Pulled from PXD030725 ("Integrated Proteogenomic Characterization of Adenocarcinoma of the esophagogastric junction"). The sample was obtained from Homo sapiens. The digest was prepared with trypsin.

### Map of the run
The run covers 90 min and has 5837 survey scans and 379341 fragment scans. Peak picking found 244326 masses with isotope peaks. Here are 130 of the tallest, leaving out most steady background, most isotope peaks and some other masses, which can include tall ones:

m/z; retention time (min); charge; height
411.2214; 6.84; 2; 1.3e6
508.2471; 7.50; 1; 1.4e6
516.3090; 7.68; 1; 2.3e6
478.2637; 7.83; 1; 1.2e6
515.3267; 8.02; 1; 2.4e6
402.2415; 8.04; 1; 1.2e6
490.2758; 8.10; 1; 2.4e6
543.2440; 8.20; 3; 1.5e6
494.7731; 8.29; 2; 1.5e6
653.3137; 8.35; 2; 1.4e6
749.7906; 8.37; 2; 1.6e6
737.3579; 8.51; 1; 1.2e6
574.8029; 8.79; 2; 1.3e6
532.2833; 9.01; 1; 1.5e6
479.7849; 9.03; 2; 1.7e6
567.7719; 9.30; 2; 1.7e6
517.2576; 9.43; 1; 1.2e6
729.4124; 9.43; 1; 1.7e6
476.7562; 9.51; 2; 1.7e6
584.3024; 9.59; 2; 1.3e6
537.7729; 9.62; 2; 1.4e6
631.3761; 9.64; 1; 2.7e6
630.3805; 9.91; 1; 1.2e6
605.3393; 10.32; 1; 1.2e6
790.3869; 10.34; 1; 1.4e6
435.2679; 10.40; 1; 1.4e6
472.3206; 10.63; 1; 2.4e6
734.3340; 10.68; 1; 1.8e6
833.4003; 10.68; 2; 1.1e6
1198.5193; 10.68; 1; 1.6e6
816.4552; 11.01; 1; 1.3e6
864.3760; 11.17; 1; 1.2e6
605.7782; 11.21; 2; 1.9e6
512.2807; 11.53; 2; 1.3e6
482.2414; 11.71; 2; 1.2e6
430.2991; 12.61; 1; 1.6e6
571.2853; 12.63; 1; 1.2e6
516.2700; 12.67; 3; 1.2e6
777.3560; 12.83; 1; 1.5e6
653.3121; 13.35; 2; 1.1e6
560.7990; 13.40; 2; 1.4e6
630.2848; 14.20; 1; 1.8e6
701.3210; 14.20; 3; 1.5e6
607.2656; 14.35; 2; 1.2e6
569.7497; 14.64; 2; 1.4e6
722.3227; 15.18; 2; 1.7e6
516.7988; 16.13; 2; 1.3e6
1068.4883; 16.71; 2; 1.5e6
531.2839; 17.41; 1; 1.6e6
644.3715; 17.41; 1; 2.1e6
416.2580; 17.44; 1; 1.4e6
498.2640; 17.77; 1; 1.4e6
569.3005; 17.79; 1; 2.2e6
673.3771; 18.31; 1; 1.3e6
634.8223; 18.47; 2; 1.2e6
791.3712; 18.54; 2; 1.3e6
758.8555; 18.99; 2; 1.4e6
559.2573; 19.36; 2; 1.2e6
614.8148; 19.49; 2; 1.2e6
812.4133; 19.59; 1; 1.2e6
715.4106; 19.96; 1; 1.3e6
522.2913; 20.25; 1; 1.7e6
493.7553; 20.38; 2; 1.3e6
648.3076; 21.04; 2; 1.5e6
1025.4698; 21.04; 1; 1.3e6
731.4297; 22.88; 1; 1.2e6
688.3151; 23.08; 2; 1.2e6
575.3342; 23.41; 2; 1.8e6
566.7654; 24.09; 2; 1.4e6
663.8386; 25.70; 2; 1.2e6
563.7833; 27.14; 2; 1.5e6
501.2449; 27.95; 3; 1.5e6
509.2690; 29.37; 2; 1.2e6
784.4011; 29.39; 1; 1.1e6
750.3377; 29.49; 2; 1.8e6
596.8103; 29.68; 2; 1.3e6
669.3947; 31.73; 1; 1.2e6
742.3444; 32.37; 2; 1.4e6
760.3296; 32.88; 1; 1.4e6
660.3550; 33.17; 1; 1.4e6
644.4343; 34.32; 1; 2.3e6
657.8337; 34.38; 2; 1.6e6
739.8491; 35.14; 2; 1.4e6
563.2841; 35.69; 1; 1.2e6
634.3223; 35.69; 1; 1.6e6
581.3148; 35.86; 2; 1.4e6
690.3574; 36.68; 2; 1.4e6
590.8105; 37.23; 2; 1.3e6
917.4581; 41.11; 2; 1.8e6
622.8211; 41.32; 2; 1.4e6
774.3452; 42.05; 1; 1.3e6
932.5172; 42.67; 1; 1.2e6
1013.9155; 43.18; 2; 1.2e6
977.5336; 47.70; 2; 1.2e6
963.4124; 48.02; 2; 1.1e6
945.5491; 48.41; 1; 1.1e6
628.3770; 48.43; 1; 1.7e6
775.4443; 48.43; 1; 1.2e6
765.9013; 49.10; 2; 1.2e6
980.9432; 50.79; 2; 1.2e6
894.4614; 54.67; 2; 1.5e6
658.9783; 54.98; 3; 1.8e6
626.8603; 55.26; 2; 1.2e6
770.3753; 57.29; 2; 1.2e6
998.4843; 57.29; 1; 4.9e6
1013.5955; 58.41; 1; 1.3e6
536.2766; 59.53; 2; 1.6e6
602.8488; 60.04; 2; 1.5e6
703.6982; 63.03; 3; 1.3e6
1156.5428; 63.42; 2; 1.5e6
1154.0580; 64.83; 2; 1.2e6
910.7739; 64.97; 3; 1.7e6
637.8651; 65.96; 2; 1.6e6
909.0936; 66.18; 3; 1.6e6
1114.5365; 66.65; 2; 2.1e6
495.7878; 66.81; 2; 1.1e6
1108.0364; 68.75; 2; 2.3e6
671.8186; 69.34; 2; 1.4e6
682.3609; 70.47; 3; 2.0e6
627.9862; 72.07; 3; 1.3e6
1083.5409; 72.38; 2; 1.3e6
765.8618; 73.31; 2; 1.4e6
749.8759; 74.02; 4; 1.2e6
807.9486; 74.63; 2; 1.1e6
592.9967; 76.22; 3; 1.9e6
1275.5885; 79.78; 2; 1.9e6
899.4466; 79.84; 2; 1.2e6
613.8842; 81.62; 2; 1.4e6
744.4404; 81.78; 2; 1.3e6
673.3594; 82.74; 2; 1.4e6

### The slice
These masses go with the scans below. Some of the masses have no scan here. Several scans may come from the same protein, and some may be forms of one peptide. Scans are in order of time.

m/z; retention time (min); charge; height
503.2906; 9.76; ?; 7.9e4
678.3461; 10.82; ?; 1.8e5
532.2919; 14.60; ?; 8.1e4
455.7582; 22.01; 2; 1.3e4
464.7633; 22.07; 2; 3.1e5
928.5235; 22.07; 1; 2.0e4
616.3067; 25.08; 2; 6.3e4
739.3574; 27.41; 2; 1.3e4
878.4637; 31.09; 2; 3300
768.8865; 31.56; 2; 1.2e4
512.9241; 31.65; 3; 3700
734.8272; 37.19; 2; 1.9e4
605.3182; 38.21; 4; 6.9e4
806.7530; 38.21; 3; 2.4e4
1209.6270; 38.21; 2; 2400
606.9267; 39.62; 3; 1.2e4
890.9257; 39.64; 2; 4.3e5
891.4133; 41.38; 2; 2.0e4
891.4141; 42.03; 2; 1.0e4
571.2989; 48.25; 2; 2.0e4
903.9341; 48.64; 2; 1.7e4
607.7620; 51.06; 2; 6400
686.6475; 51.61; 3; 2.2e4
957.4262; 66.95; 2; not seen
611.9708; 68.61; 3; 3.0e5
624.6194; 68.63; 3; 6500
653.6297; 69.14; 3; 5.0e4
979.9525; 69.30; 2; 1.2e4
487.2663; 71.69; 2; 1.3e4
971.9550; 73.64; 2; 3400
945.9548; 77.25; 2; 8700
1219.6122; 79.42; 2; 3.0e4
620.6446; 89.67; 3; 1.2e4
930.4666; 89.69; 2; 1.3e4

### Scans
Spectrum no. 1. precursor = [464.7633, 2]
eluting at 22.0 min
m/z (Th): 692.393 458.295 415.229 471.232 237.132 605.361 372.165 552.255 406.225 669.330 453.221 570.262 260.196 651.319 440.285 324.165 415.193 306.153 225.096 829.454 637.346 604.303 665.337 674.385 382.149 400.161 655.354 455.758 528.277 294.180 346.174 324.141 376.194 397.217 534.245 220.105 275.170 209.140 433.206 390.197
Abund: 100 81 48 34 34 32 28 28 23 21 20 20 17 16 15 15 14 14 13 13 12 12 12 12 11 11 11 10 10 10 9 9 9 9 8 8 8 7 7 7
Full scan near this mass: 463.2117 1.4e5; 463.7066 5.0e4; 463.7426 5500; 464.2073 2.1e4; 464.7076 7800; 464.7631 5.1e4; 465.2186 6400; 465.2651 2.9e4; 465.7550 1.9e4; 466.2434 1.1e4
Fragment annotation: y2 260.196 | y4 458.295 | y5 605.361 | y6 692.393 | y7 829.454 | y7^2 415.229 | b2 237.132 | b3 324.165 | b4 471.232 | b6 669.330 | y4-H2O 440.285 | y5-H2O^2 294.180 | y6-H2O 674.385 | y7-H2O^2 406.225 | b3-H2O 306.153 | b4-H2O 453.221 | b6-H2O 651.319 | a2 209.140 | prec-H2O^2 455.758 | internal HS 225.096 | internal FPT 346.174 | internal HSF 372.165 | internal SFPT 433.206
Proposed peptide: VHSFPTLK
Conf.: very high
Protein: Protein disulfide-isomerase (P4HB, P07237)

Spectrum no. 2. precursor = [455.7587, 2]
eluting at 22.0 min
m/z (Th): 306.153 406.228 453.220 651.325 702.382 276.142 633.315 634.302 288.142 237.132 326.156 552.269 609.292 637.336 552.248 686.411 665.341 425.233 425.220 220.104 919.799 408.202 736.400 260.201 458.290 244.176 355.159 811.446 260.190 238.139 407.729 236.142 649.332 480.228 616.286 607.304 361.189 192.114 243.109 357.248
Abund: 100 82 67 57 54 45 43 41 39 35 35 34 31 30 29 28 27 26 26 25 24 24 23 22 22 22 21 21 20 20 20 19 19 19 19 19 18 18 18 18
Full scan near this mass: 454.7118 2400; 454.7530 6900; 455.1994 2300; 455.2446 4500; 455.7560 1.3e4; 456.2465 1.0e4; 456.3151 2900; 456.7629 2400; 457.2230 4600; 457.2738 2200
Compared with scan 1, this peptide measures about 18.01 Da lighter. Shared peaks include that scan's b2, y2 and y4. Moved by the same mass, divided by the ion's charge: scan 1's b3 to 306.153, b4 to 453.220, b6 to 651.325, y7 to 811.446, y7^2 to 406.228.
Fragment annotation: y2 260.201 | y4 458.290 | y7 811.446 | y7^2 406.228 | b2 237.132 | b3 306.153 | b4 453.220 | b6 651.325 | b3-H2O 288.142 | b6-H2O 633.315
Proposed peptide: VHS(-18.01)FPTLK
Conf.: high
Protein: Protein disulfide-isomerase (P4HB, P07237)

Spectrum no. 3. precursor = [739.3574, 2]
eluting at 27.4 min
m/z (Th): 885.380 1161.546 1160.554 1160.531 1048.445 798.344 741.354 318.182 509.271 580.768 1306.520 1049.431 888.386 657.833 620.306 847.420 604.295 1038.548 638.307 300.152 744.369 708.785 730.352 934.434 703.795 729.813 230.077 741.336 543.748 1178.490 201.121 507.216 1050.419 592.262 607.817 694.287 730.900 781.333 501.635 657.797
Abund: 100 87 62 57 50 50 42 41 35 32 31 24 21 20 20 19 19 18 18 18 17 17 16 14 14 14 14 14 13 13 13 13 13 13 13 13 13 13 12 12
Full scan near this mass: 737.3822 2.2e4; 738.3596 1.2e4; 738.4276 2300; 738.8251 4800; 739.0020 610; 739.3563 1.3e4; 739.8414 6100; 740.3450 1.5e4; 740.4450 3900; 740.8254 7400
Fragment annotation: -
Proposed peptide: unknown

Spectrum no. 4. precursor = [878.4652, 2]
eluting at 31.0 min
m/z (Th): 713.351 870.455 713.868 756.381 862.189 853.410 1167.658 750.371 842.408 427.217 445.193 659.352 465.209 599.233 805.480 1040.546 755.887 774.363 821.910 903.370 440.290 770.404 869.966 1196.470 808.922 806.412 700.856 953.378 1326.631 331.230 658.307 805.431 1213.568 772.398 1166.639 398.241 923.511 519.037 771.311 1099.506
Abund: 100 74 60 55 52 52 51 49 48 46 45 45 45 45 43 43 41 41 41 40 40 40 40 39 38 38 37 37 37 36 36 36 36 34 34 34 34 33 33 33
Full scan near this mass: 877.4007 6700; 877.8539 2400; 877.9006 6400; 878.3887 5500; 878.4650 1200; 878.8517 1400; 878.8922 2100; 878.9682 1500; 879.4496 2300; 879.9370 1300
Fragment annotation: y3 331.230 | y10 1166.639 | y14^2 808.922 | b4 427.217 | b9 1099.506 | b10 1213.568 | b11 1326.631 | b12^2 713.351 | b14^2 805.431 | prec-NH3^2 869.966
Proposed peptide: (+26.02)-LGETYKDHENIVIAK
Conf.: low
Protein: Protein disulfide-isomerase (P4HB, P07237), if the peptide is right

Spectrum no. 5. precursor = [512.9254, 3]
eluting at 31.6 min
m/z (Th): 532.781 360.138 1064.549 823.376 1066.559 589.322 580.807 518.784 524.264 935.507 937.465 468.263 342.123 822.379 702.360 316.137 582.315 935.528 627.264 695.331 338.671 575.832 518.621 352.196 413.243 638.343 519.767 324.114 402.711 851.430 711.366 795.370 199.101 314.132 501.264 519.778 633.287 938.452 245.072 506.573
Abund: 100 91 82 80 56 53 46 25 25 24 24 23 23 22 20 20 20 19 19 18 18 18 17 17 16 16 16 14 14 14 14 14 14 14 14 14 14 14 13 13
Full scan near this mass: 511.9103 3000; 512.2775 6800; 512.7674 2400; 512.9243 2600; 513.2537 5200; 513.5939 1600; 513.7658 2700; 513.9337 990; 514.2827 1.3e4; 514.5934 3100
Fragment annotation: y3 360.138 | b8 935.507 | b8^2 468.263 | b9 1064.549 | b9^2 532.781 | b10^2 589.322 | b12^2 702.360 | y2-H2O 245.072 | y3-H2O 342.123 | b6-NH3^2 352.196 | b9-NH3^2 524.264 | b10-NH3^2 580.807
Proposed peptide: IKPHLMSQELPED
Conf.: moderate
Protein: Protein disulfide-isomerase (P4HB, P07237), if the peptide is right

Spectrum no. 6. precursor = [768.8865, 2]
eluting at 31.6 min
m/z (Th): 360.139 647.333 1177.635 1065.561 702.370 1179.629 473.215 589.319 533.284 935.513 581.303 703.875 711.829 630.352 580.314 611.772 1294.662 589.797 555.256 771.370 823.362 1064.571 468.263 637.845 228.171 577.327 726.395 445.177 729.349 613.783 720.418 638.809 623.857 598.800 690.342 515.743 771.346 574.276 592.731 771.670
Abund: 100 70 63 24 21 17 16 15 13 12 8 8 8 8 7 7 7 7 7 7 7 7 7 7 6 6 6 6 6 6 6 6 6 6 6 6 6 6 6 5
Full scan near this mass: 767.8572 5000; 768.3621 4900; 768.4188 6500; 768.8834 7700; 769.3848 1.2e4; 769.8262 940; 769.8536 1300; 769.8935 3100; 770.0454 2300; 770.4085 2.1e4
Fragment annotation: y3 360.139 | y4 473.215 | b6 720.418 | b8 935.513 | b8^2 468.263 | b9 1064.571 | b10 1177.635 | b10^2 589.319 | b11^2 637.845 | b12^2 702.370 | b10-H2O^2 580.314
Proposed peptide: IKPHLMSQELPED
Conf.: very high
Protein: Protein disulfide-isomerase (P4HB, P07237)

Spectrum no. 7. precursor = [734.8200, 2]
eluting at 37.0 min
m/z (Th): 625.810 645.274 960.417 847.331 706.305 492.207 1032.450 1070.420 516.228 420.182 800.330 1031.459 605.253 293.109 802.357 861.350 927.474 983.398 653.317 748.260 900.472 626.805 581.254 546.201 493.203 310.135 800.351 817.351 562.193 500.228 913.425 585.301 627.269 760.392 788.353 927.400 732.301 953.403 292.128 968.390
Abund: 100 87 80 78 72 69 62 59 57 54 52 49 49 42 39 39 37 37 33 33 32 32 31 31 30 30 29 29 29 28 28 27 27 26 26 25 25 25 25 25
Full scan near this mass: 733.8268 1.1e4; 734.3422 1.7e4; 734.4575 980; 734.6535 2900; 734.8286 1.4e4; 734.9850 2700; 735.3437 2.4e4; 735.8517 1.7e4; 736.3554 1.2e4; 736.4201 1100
Fragment annotation: y2 310.135 | y8 953.403 | b5 516.228 | b6 645.274 | b7 732.301 | b8 847.331 | b9 960.417 | b10 1031.459 | y2-H2O 292.128 | y2-NH3 293.109 | y4-NH3 492.207 | b6-H2O 627.269
Proposed peptide: VDATEESDLAQQY
Conf.: very high
Protein: Protein disulfide-isomerase (P4HB, P07237)

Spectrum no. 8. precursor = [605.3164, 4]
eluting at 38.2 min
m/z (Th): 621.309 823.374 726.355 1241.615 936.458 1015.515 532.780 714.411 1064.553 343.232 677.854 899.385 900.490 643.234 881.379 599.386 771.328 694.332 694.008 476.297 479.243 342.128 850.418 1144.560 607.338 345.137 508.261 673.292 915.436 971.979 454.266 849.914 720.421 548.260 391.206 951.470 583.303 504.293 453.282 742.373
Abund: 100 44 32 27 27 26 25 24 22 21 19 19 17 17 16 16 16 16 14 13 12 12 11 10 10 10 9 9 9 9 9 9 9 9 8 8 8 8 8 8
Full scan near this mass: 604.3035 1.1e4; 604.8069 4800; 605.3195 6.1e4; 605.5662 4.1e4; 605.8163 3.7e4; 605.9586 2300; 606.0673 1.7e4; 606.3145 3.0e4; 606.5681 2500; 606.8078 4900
Relative to scan 6, this peptide measures about 881.48 Da heavier. Recurring here: that scan's b6 and b9. Shifted by that mass: scan 6's y3 to 1241.615 (y10 here).
Fragment annotation: y3 343.232 | y5 599.386 | y6 714.411 | y7 900.490 | y8 1015.515 | y8^2 508.261 | y9 1144.560 | y10 1241.615 | y10^2 621.309 | y11^2 677.854 | y12^2 742.373 | y14^2 849.914 | y15^2 915.436 | y16^2 971.979 | y17^3 694.008 | y18^3 726.355 | b4 476.297 | b6 720.421 | b9 1064.553 | b9^2 532.780 | y4-H2O 453.282 | y4-NH3 454.266 | internal PED 342.128 | internal SQE 345.137 | internal PHLM 479.243 | internal PEDWD 643.234 | internal PHLMSQ 694.332 | internal PEDWDK 771.328 | y14^2 M+1 850.418
Proposed peptide: IKPHLMSQELPEDWDKQPVK
Conf.: very high
Protein: Protein disulfide-isomerase (P4HB, P07237)

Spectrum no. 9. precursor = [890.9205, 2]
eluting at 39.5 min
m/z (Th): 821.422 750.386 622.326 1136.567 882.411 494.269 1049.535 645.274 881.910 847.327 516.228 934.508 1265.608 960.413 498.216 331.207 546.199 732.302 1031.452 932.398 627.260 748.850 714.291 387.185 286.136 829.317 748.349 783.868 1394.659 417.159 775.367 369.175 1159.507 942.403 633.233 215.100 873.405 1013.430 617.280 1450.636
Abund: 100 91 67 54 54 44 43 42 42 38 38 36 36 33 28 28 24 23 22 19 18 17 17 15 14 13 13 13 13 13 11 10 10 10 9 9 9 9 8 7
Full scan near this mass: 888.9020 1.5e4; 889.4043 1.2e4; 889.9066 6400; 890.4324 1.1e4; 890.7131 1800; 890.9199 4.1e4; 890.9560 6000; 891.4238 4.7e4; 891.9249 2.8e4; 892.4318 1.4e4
Relative to scan 7, the neutral mass is about 312.20 Da heavier. Shared peaks include that scan's b5, b6, b7, b8, b9 and b10. Moved by the same mass: scan 7's y2 to 622.326 (y5 here), y8 to 1265.608 (y11 here).
Fragment annotation: y3 331.207 | y4 494.269 | y5 622.326 | y6 750.386 | y7 821.422 | y8 934.508 | y9 1049.535 | y10 1136.567 | y11 1265.608 | y12 1394.659 | y13^2 748.349 | y14^2 783.868 | b2 215.100 | b3 286.136 | b4 387.185 | b5 516.228 | b6 645.274 | b7 732.302 | b8 847.327 | b9 960.413 | b10 1031.452 | b11 1159.507 | b13 1450.636 | y14-NH3^2 775.367 | b4-H2O 369.175 | b5-H2O 498.216 | b6-H2O 627.260 | b7-H2O 714.291 | b8-H2O 829.317 | b9-H2O 942.403 | b10-H2O 1013.430 | prec-H2O^2 881.910 | prec-NH3^2 882.411 | internal DATE 417.159 | y13^2 M+1 748.850
Proposed peptide: VDATEESDLAQQYGVR
Conf.: very high
Protein: Protein disulfide-isomerase (P4HB, P07237)

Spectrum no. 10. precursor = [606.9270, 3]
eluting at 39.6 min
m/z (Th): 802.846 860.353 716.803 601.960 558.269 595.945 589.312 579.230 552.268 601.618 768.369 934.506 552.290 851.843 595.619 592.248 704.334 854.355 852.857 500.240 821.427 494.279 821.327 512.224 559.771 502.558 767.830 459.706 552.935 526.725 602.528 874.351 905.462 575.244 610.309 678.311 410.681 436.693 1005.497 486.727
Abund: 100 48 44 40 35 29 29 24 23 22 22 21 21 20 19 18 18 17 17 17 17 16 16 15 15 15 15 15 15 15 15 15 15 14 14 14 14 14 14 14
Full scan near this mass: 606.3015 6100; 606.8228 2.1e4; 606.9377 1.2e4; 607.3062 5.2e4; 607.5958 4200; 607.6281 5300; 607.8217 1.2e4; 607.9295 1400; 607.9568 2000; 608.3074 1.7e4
Fragment annotation: y4 494.279 | y7 821.427 | y8 934.506 | y12^2 716.803 | y14^2 802.846 | y15^2 860.353 | y15-NH3^2 851.843
Proposed peptide: VDATEESDLAQQYGVR with a calcium ion in place of two protons (+37.947 Da) (unlocalised)
Conf.: very low
Protein: Protein disulfide-isomerase (P4HB, P07237), if the peptide is right

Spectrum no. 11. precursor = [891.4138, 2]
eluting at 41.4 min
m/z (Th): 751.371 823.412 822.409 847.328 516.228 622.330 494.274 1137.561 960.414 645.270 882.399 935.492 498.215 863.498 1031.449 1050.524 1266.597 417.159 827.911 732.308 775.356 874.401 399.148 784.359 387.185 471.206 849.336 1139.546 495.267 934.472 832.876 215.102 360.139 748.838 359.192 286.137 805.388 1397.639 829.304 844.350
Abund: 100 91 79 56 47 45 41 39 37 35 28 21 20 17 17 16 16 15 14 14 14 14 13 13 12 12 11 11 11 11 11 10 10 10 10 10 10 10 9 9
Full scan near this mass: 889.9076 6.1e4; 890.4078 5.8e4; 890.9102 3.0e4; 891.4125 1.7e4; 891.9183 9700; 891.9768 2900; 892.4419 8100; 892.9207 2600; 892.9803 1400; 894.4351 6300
Against scan 9, the neutral mass is about 0.99 Da heavier. The peaks in common include that scan's b5, b6, b7, b8, b9, b10, y4 and y5. Moved by the same mass: scan 9's y6 to 751.371, y7 to 822.409, y8 to 935.492, y9 to 1050.524, y10 to 1137.561.
Fragment annotation: y4 494.274 | y5 622.330 | y6 751.371 | y7 822.409 | y8 935.492 | y9 1050.524 | y10 1137.561 | y11 1266.597 | y13^2 748.838 | y14^2 784.359 | b2 215.102 | b3 286.137 | b4 387.185 | b5 516.228 | b6 645.270 | b7 732.308 | b8 847.328 | b9 960.414 | b10 1031.449 | y7-NH3 805.388 | y14-H2O^2 775.356 | y15-H2O^2 832.876 | b5-H2O 498.215 | a4 359.192 | prec-H2O^2 882.399 | internal TEE 360.139 | internal DATE 417.159
Proposed peptide: VDATEESDLAQ(+0.98)QYGVR
Conf.: high
Competing matches: VDATEESDLAQQ(+0.98)YGVR (very low)
The fragments leave the site open.
Protein: Protein disulfide-isomerase (P4HB, P07237)

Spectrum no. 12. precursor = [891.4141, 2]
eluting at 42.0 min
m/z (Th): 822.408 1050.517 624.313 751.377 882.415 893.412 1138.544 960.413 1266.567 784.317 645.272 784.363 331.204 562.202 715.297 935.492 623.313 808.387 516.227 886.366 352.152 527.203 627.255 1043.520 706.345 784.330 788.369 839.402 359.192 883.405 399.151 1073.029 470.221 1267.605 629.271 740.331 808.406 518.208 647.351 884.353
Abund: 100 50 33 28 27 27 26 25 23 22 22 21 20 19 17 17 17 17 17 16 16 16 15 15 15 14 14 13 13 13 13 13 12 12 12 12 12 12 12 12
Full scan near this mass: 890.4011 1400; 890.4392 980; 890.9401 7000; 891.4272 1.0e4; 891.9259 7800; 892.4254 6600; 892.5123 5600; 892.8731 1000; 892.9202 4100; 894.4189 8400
Same precursor as scan 11. A modification may sit on another residue here, which would move the fragments between the two sites. Shared peaks include that scan's b5, b6, b9, y6, y7, y8, y9 and y14^2.
Fragment annotation: y3 331.204 | y5 623.313 | y6 751.377 | y7 822.408 | y8 935.492 | y9 1050.517 | y14^2 784.363 | b5 516.227 | b6 645.272 | b9 960.413 | y13-NH3^2 740.331 | b6-H2O 627.255
Proposed peptide: VDATEESDLAQQ(+0.98)YGVR
Conf.: high
Competing matches: VDATEESDLAQ(+0.98)QYGVR (very low)
The fragments leave the site open.
Protein: Protein disulfide-isomerase (P4HB, P07237)

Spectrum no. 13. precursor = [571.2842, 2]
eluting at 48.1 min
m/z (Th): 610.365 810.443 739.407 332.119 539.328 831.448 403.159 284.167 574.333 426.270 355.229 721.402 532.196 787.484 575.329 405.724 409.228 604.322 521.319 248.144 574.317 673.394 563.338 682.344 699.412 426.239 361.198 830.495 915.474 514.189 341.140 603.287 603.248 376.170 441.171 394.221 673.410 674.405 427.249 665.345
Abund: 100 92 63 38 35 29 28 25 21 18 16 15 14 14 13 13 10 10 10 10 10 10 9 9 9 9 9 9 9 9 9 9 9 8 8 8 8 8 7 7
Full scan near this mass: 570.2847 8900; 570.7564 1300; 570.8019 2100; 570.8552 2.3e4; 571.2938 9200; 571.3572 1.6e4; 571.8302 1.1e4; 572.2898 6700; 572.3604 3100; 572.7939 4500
Fragment annotation: y2 284.167 | y4 426.239 | y5 539.328 | y6 610.365 | y7 739.407 | y8 810.443 | y8^2 405.724 | b3 332.119 | b4 403.159 | b5 532.196 | b6 603.248 | y7-H2O 721.402 | y7-H2O^2 361.198 | b5-H2O 514.189
Proposed peptide: SN(-17.03)FAEALAAHK
Conf.: moderate
Protein: Protein disulfide-isomerase (P4HB, P07237), if the peptide is right

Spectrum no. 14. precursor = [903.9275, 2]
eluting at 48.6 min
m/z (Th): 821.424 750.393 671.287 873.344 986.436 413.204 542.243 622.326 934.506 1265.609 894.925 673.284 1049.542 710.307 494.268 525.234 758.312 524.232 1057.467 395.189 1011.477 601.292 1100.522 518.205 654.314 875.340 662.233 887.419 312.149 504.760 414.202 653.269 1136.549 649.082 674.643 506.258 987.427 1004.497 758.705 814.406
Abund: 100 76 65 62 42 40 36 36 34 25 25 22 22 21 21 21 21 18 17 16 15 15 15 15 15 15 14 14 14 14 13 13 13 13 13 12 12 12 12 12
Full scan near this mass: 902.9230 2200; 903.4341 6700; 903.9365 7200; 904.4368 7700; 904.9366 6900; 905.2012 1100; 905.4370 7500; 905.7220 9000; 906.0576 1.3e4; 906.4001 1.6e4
Compared with scan 9, the neutral mass is about 26.01 Da heavier. The peaks in common include that scan's y4, y5, y6, y7, y8, y9, y10 and y11. Shifted by that mass: that scan's b4 to 413.204, b5 to 542.243, b6 to 671.287, b7 to 758.312, b8 to 873.344.
Fragment annotation: y4 494.268 | y5 622.326 | y6 750.393 | y7 821.424 | y8 934.506 | y9 1049.542 | y10 1136.549 | y11 1265.609 | b4 413.204 | b5 542.243 | b6 671.287 | b7 758.312 | b8 873.344 | b9 986.436 | b10 1057.467 | b4-H2O 395.189 | b5-H2O 524.232 | b6-H2O 653.269 | prec-H2O^2 894.925
Proposed peptide: (+26.02)-VDATEESDLAQQYGVR
Conf.: high
Protein: Protein disulfide-isomerase (P4HB, P07237)

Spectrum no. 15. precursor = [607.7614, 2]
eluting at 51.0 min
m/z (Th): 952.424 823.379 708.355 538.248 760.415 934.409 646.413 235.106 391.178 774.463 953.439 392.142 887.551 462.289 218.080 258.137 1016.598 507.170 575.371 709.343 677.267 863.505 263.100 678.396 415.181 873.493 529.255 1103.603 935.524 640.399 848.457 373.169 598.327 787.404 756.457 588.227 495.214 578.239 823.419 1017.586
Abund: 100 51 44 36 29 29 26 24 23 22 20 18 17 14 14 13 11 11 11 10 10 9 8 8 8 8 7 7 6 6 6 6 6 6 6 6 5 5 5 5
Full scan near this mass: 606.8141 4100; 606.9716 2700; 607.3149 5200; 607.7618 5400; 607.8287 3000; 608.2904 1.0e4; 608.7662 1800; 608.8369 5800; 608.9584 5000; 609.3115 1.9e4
Fragment annotation: y3 391.178 | y4 538.248 | y6 708.355 | y7 823.379 | y8 952.424 | b2 263.100 | b3 392.142 | b4 507.170 | b6 677.267 | y3-H2O 373.169 | y8-H2O 934.409 | b5-H2O 588.227 | a2 235.106 | internal EDVA 415.181
Proposed peptide: N(+0.98)FEDVAFDEK
Conf.: very high
Protein: Protein disulfide-isomerase (P4HB, P07237)

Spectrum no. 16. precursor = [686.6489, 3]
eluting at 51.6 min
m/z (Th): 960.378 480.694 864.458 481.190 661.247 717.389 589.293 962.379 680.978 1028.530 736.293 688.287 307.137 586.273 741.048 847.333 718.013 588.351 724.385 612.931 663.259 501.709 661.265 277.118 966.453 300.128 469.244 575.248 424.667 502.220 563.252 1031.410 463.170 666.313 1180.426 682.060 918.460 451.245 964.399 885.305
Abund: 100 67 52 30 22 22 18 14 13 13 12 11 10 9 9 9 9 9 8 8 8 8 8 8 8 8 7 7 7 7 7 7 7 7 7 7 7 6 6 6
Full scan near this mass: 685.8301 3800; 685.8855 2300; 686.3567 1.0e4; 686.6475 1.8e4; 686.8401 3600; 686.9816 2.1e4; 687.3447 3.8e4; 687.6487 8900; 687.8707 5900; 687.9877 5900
Fragment annotation: y5 661.247 | y6 847.333 | y7 960.378 | y7^2 480.694 | y8 1031.410 | b5 588.351 | b6 717.389 | b7 864.458 | prec-NH3^3 680.978 | internal EF 277.118
Proposed peptide: KNVFVEFYAP(+15.99)WC(+57.02)GHC(+57.02)K
Conf.: very low
Competing matches: KNVFVEFYAPW(+15.99)C(+57.02)GHC(+57.02)K (very low)
The fragments leave the site open.
Protein: Protein disulfide-isomerase (P4HB, P07237), if the peptide is right

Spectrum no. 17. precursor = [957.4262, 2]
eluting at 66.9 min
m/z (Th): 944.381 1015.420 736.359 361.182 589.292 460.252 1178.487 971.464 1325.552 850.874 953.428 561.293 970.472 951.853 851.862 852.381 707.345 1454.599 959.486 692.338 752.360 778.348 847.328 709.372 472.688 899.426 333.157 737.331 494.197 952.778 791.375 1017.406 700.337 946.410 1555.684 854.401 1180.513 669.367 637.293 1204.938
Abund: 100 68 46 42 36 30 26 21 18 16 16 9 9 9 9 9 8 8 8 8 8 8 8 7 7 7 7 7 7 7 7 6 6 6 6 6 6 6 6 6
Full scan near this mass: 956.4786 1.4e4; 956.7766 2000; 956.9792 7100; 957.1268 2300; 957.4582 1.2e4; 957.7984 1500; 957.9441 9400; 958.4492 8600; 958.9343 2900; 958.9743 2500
Fragment annotation: y6 847.328 | y7 944.381 | y7^2 472.688 | y8 1015.420 | y9 1178.487 | y10 1325.552 | y11 1454.599 | y13^2 850.874 | b3 361.182 | b4 460.252 | b5 589.292 | b6 736.359 | b7 899.426 | b8 970.472 | b8-NH3 953.428
Proposed peptide: NVFVEFYAPWC(+57.02)GHC(+57.02)K
Conf.: very high
Protein: Protein disulfide-isomerase (P4HB, P07237)

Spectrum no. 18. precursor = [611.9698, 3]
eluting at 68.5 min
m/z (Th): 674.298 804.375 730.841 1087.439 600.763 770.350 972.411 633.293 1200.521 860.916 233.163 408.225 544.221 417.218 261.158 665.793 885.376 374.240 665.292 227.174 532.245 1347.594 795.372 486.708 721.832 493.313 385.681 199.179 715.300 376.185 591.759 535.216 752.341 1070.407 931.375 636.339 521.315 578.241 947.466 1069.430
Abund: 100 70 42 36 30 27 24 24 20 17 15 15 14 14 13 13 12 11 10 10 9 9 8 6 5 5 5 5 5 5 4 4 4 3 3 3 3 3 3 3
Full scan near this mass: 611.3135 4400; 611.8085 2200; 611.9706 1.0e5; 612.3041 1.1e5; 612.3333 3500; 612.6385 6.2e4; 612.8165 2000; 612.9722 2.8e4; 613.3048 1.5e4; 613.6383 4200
Fragment annotation: y3 417.218 | y4 532.245 | y5 633.293 | y6 770.350 | y6^2 385.681 | y7 885.376 | y8 972.411 | y8^2 486.708 | y9 1087.439 | y9^2 544.221 | y10 1200.521 | y10^2 600.763 | y11 1347.594 | y11^2 674.298 | y12^2 730.841 | y13^2 804.375 | y14^2 860.916 | b2 227.174 | b3 374.240 | y6-H2O 752.341 | y9-H2O 1069.430 | y9-NH3 1070.407 | y9-H2O^2 535.216 | y10-H2O^2 591.759 | y11-H2O^2 665.292 | y12-H2O^2 721.832 | y13-H2O^2 795.372 | a2 199.179 | internal LF-CO 233.163 | internal LF 261.158 | internal FID 376.185 | internal FIF 408.225 | internal LFIF 521.315 | y11-H2O^2 M+1 665.793
Proposed peptide: ILFIFIDSDHTDNQR
Conf.: very high
Protein: Protein disulfide-isomerase (P4HB, P07237)

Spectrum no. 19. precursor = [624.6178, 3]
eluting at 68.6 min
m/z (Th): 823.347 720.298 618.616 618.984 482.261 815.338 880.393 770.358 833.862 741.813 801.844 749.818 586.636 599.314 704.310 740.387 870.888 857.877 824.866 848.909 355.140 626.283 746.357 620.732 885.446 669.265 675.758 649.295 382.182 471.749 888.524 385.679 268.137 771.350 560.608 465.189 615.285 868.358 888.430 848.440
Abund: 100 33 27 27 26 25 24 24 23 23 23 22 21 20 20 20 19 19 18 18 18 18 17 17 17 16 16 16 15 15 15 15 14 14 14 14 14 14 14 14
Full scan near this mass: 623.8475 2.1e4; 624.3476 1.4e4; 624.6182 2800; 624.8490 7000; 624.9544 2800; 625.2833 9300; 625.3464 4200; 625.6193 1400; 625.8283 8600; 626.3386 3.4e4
Fragment annotation: -
Proposed peptide: no reliable match

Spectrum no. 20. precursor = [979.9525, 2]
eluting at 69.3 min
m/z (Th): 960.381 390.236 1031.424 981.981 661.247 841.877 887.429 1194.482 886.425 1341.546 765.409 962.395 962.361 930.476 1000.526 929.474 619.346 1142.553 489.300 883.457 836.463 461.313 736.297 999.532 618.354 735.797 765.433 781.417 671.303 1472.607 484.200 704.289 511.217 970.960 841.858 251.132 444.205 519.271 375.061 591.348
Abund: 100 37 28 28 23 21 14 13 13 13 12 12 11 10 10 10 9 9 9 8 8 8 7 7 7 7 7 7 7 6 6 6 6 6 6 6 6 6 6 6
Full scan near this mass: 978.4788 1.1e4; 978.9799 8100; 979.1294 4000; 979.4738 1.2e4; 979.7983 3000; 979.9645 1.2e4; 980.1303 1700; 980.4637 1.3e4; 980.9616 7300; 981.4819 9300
Fragment annotation: y3 444.205 | y5 661.247 | y7 960.381 | y8 1031.424 | y9 1194.482 | y10 1341.546 | y11^2 735.797 | y13^2 841.877 | b3 390.236 | b4 489.300 | b5 618.354 | b6 765.409 | b8 999.532 | y4-NH3 484.200 | a4 461.313 | prec-H2O^2 970.960 | internal EFYA 511.217 | y11^2 M+1 736.297
Proposed peptide: YLLVEFYAPW(+15.99)C(+57.02)GHC(+57.02)K
Conf.: low
Competing matches: YLLVEFYAP(+15.99)WC(+57.02)GHC(+57.02)K (very low)
The fragments leave the site open.
Protein: Protein disulfide-isomerase (P4HB, P07237), if the peptide is right

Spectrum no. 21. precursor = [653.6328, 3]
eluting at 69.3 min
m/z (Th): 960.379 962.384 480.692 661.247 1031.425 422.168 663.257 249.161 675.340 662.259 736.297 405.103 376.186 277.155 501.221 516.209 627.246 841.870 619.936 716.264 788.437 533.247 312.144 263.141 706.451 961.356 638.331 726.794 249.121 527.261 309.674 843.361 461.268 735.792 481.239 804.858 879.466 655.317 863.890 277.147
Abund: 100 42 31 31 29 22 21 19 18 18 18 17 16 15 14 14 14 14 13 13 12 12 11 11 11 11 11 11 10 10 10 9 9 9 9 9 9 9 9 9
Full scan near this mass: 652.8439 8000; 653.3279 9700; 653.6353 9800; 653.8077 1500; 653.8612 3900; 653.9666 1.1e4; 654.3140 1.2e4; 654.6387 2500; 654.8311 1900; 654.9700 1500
Fragment annotation: y4 501.221 | y5 661.247 | y7 960.379 | y7^2 480.692 | y8 1031.425 | y8^2 516.209 | y11^2 735.792 | y13^2 841.870 | b2 277.155 | y11-H2O^2 726.794 | a2 249.161 | internal VEF 376.186
Proposed peptide: YLLVEFYAPW(+15.99)C(+57.02)GHC(+57.02)K
Conf.: very low
Competing matches: YLLVEFYAP(+15.99)WC(+57.02)GHC(+57.02)K (very low)
The fragments leave the site open.
Protein: Protein disulfide-isomerase (P4HB, P07237), if the peptide is right

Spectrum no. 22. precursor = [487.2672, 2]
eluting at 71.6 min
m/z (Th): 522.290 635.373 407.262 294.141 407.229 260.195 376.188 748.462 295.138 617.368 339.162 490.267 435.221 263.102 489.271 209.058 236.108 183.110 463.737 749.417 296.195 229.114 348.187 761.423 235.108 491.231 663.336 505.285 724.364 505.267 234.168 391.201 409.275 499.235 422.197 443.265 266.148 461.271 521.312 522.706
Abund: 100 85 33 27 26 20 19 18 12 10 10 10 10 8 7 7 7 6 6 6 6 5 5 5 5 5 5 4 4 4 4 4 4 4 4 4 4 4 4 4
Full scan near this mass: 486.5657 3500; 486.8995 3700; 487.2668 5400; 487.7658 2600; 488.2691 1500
Fragment annotation: y2 260.195 | y3 407.262 | y4 522.290 | y5 635.373 | y6 748.462 | b3 339.162 | y4-NH3 505.267 | y5-H2O 617.368 | b2-NH3 209.058 | b4-NH3 435.221 | internal DF-CO 235.108 | internal DF 263.102 | internal LDF 376.188 | internal LLDF 489.271
Proposed peptide: (-18.01)-ENLLDFIK
Conf.: moderate
Protein: Protein disulfide-isomerase (P4HB, P07237), if the peptide is right

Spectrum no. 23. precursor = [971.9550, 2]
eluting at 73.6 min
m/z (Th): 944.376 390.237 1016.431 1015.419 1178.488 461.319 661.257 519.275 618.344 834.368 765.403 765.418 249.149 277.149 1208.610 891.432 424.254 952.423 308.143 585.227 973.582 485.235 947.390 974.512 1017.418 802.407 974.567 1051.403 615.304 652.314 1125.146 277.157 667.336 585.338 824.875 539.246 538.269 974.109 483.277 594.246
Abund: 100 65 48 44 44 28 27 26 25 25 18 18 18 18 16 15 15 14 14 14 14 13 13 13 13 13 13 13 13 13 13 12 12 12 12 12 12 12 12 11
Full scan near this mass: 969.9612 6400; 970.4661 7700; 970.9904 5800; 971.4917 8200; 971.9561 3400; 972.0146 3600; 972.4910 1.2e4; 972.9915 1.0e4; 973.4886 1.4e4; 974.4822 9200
Fragment annotation: y5 661.257 | y7 944.376 | y8 1015.419 | y9 1178.488 | b2 277.157 | b3 390.237 | b5 618.344 | b6 765.418 | y13-H2O^2 824.875 | internal VEFY 539.246
Proposed peptide: YLLVEFYAPWC(+57.02)GHC(+57.02)K
Conf.: very high
Protein: Protein disulfide-isomerase (P4HB, P07237)

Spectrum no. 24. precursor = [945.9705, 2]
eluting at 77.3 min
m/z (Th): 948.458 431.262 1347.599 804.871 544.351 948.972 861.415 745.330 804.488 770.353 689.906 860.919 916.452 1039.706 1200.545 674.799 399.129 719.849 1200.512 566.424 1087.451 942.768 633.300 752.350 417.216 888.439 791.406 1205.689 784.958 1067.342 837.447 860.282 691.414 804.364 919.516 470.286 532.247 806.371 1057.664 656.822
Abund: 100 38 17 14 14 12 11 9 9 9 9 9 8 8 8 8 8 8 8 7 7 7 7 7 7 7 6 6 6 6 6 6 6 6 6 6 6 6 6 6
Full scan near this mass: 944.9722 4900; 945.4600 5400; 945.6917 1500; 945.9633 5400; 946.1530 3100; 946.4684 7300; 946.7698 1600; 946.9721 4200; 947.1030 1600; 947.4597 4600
Compared with scan 18, this peptide measures about 57.04 Da heavier. Shared peaks include that scan's y4, y5, y6, y9, y10, y11, y13^2 and y14^2.
Fragment annotation: y3 417.216 | y4 532.247 | y5 633.300 | y6 770.353 | y9 1087.451 | y10 1200.512 | y11 1347.599 | y13^2 804.364 | y14^2 860.919 | b3 431.262 | b4 544.351 | b5 691.414 | b6 804.488 | b7 919.516 | y6-H2O 752.350 | y14^2 M+1 861.415
Proposed peptide: (+57.02)-ILFIFIDSDHTDNQR
Conf.: high
Protein: Protein disulfide-isomerase (P4HB, P07237)

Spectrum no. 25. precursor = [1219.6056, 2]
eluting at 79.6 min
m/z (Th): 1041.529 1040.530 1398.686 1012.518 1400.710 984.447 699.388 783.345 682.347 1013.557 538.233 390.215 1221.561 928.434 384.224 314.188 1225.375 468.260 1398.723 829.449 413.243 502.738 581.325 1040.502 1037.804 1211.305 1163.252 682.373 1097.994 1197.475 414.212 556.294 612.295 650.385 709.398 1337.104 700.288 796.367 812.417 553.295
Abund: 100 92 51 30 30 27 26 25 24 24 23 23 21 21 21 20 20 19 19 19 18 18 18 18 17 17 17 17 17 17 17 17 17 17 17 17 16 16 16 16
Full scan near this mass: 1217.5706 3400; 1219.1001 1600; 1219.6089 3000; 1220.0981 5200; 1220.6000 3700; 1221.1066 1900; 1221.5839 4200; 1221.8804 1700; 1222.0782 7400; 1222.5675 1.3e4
Fragment annotation: y6 682.347 | y9 984.447 | y13 1398.686 | b4 384.224 | b8 812.417 | b10 1040.530 | b10 M+1 1041.529
Proposed peptide: LQAAEAIDDIPFGITSNSDVFSK
Conf.: low
Protein: Protein disulfide-isomerase (P4HB, P07237), if the peptide is right

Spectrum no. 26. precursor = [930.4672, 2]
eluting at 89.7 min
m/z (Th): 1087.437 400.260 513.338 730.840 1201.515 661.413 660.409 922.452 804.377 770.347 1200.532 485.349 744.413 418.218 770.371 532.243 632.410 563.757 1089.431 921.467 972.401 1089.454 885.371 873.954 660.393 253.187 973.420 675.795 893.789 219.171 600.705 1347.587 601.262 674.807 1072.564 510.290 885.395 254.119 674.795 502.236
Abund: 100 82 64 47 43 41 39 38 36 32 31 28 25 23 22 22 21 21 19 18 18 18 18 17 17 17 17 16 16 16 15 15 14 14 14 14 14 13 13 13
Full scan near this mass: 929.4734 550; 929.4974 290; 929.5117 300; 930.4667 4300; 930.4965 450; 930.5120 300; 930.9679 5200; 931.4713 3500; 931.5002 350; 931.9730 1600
Against scan 18, the neutral mass is about 26.03 Da heavier. The peaks in common include that scan's y6, y7, y8, y9, y10, y11, y12^2 and y13^2.
Fragment annotation: y4 532.243 | y6 770.347 | y7 885.371 | y8 972.401 | y9 1087.437 | y10 1200.532 | y11 1347.587 | y12^2 730.840 | y13^2 804.377 | b2 253.187 | b3 400.260 | b4 513.338 | b5 660.409 | b9-H2O 1072.564 | b13-H2O^2 770.371 | a4 485.349 | prec-H2O^2 921.467
Proposed peptide: (+26.02)-ILFIFIDSDHTDNQR
Conf.: high
Protein: Protein disulfide-isomerase (P4HB, P07237)

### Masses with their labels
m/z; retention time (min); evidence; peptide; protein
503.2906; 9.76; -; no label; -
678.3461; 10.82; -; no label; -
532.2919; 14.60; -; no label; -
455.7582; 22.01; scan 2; VHS(-18.01)FPTLK; P4HB
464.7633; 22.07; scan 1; VHSFPTLK; P4HB
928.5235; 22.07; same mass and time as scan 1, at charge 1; VHSFPTLK; P4HB
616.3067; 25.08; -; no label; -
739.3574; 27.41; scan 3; no label; -
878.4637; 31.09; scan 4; (+26.02)-LGETYKDHENIVIAK (only a guess); P4HB, if the peptide is right
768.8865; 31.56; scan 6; IKPHLMSQELPED; P4HB
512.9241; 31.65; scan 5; IKPHLMSQELPED (uncertain); P4HB, if the peptide is right
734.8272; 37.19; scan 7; VDATEESDLAQQY; P4HB
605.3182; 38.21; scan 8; IKPHLMSQELPEDWDKQPVK; P4HB
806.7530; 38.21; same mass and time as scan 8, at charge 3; IKPHLMSQELPEDWDKQPVK; P4HB
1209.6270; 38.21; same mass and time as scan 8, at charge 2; IKPHLMSQELPEDWDKQPVK; P4HB
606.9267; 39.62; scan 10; VDATEESDLAQQYGVR + a calcium ion in place of two protons (+37.947 Da) (site open) (only a guess); P4HB, if the peptide is right
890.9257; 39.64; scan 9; VDATEESDLAQQYGVR; P4HB
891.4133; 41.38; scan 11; VDATEESDLAQ(+0.98)QYGVR (site uncertain); P4HB
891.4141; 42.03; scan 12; VDATEESDLAQQ(+0.98)YGVR (site uncertain); P4HB
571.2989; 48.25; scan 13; SN(-17.03)FAEALAAHK (uncertain); P4HB, if the peptide is right
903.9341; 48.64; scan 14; (+26.02)-VDATEESDLAQQYGVR; P4HB
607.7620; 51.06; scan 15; N(+0.98)FEDVAFDEK; P4HB
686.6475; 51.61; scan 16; KNVFVEFYAP(+15.99)WC(+57.02)GHC(+57.02)K (only a guess); P4HB, if the peptide is right
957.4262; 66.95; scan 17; NVFVEFYAPWC(+57.02)GHC(+57.02)K; P4HB
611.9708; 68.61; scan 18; ILFIFIDSDHTDNQR; P4HB
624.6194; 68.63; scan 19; no label; -
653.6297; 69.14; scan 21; YLLVEFYAPW(+15.99)C(+57.02)GHC(+57.02)K (only a guess); P4HB, if the peptide is right
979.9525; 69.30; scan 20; YLLVEFYAPW(+15.99)C(+57.02)GHC(+57.02)K (uncertain); P4HB, if the peptide is right
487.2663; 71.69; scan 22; (-18.01)-ENLLDFIK (uncertain); P4HB, if the peptide is right
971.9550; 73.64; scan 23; YLLVEFYAPWC(+57.02)GHC(+57.02)K; P4HB
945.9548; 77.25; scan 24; (+57.02)-ILFIFIDSDHTDNQR; P4HB
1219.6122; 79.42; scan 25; LQAAEAIDDIPFGITSNSDVFSK (uncertain); P4HB, if the peptide is right
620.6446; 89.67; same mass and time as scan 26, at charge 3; (+26.02)-ILFIFIDSDHTDNQR; P4HB
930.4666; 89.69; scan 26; (+26.02)-ILFIFIDSDHTDNQR; P4HB

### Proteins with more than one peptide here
- Scans 1, 2, 6, 7, 8, 9, 11, 12, 14, 15, 17, 18, 23, 24 and 26: 9 peptides of Protein disulfide-isomerase (P4HB, P07237). These scans cover residues 43-57, 82-97, 286-300, 351-370, 376-385, 387-401 and 437-444 of its 508 residues. Scans 4, 5, 10, 13, 16, 20, 21, 22 and 25 may belong here too.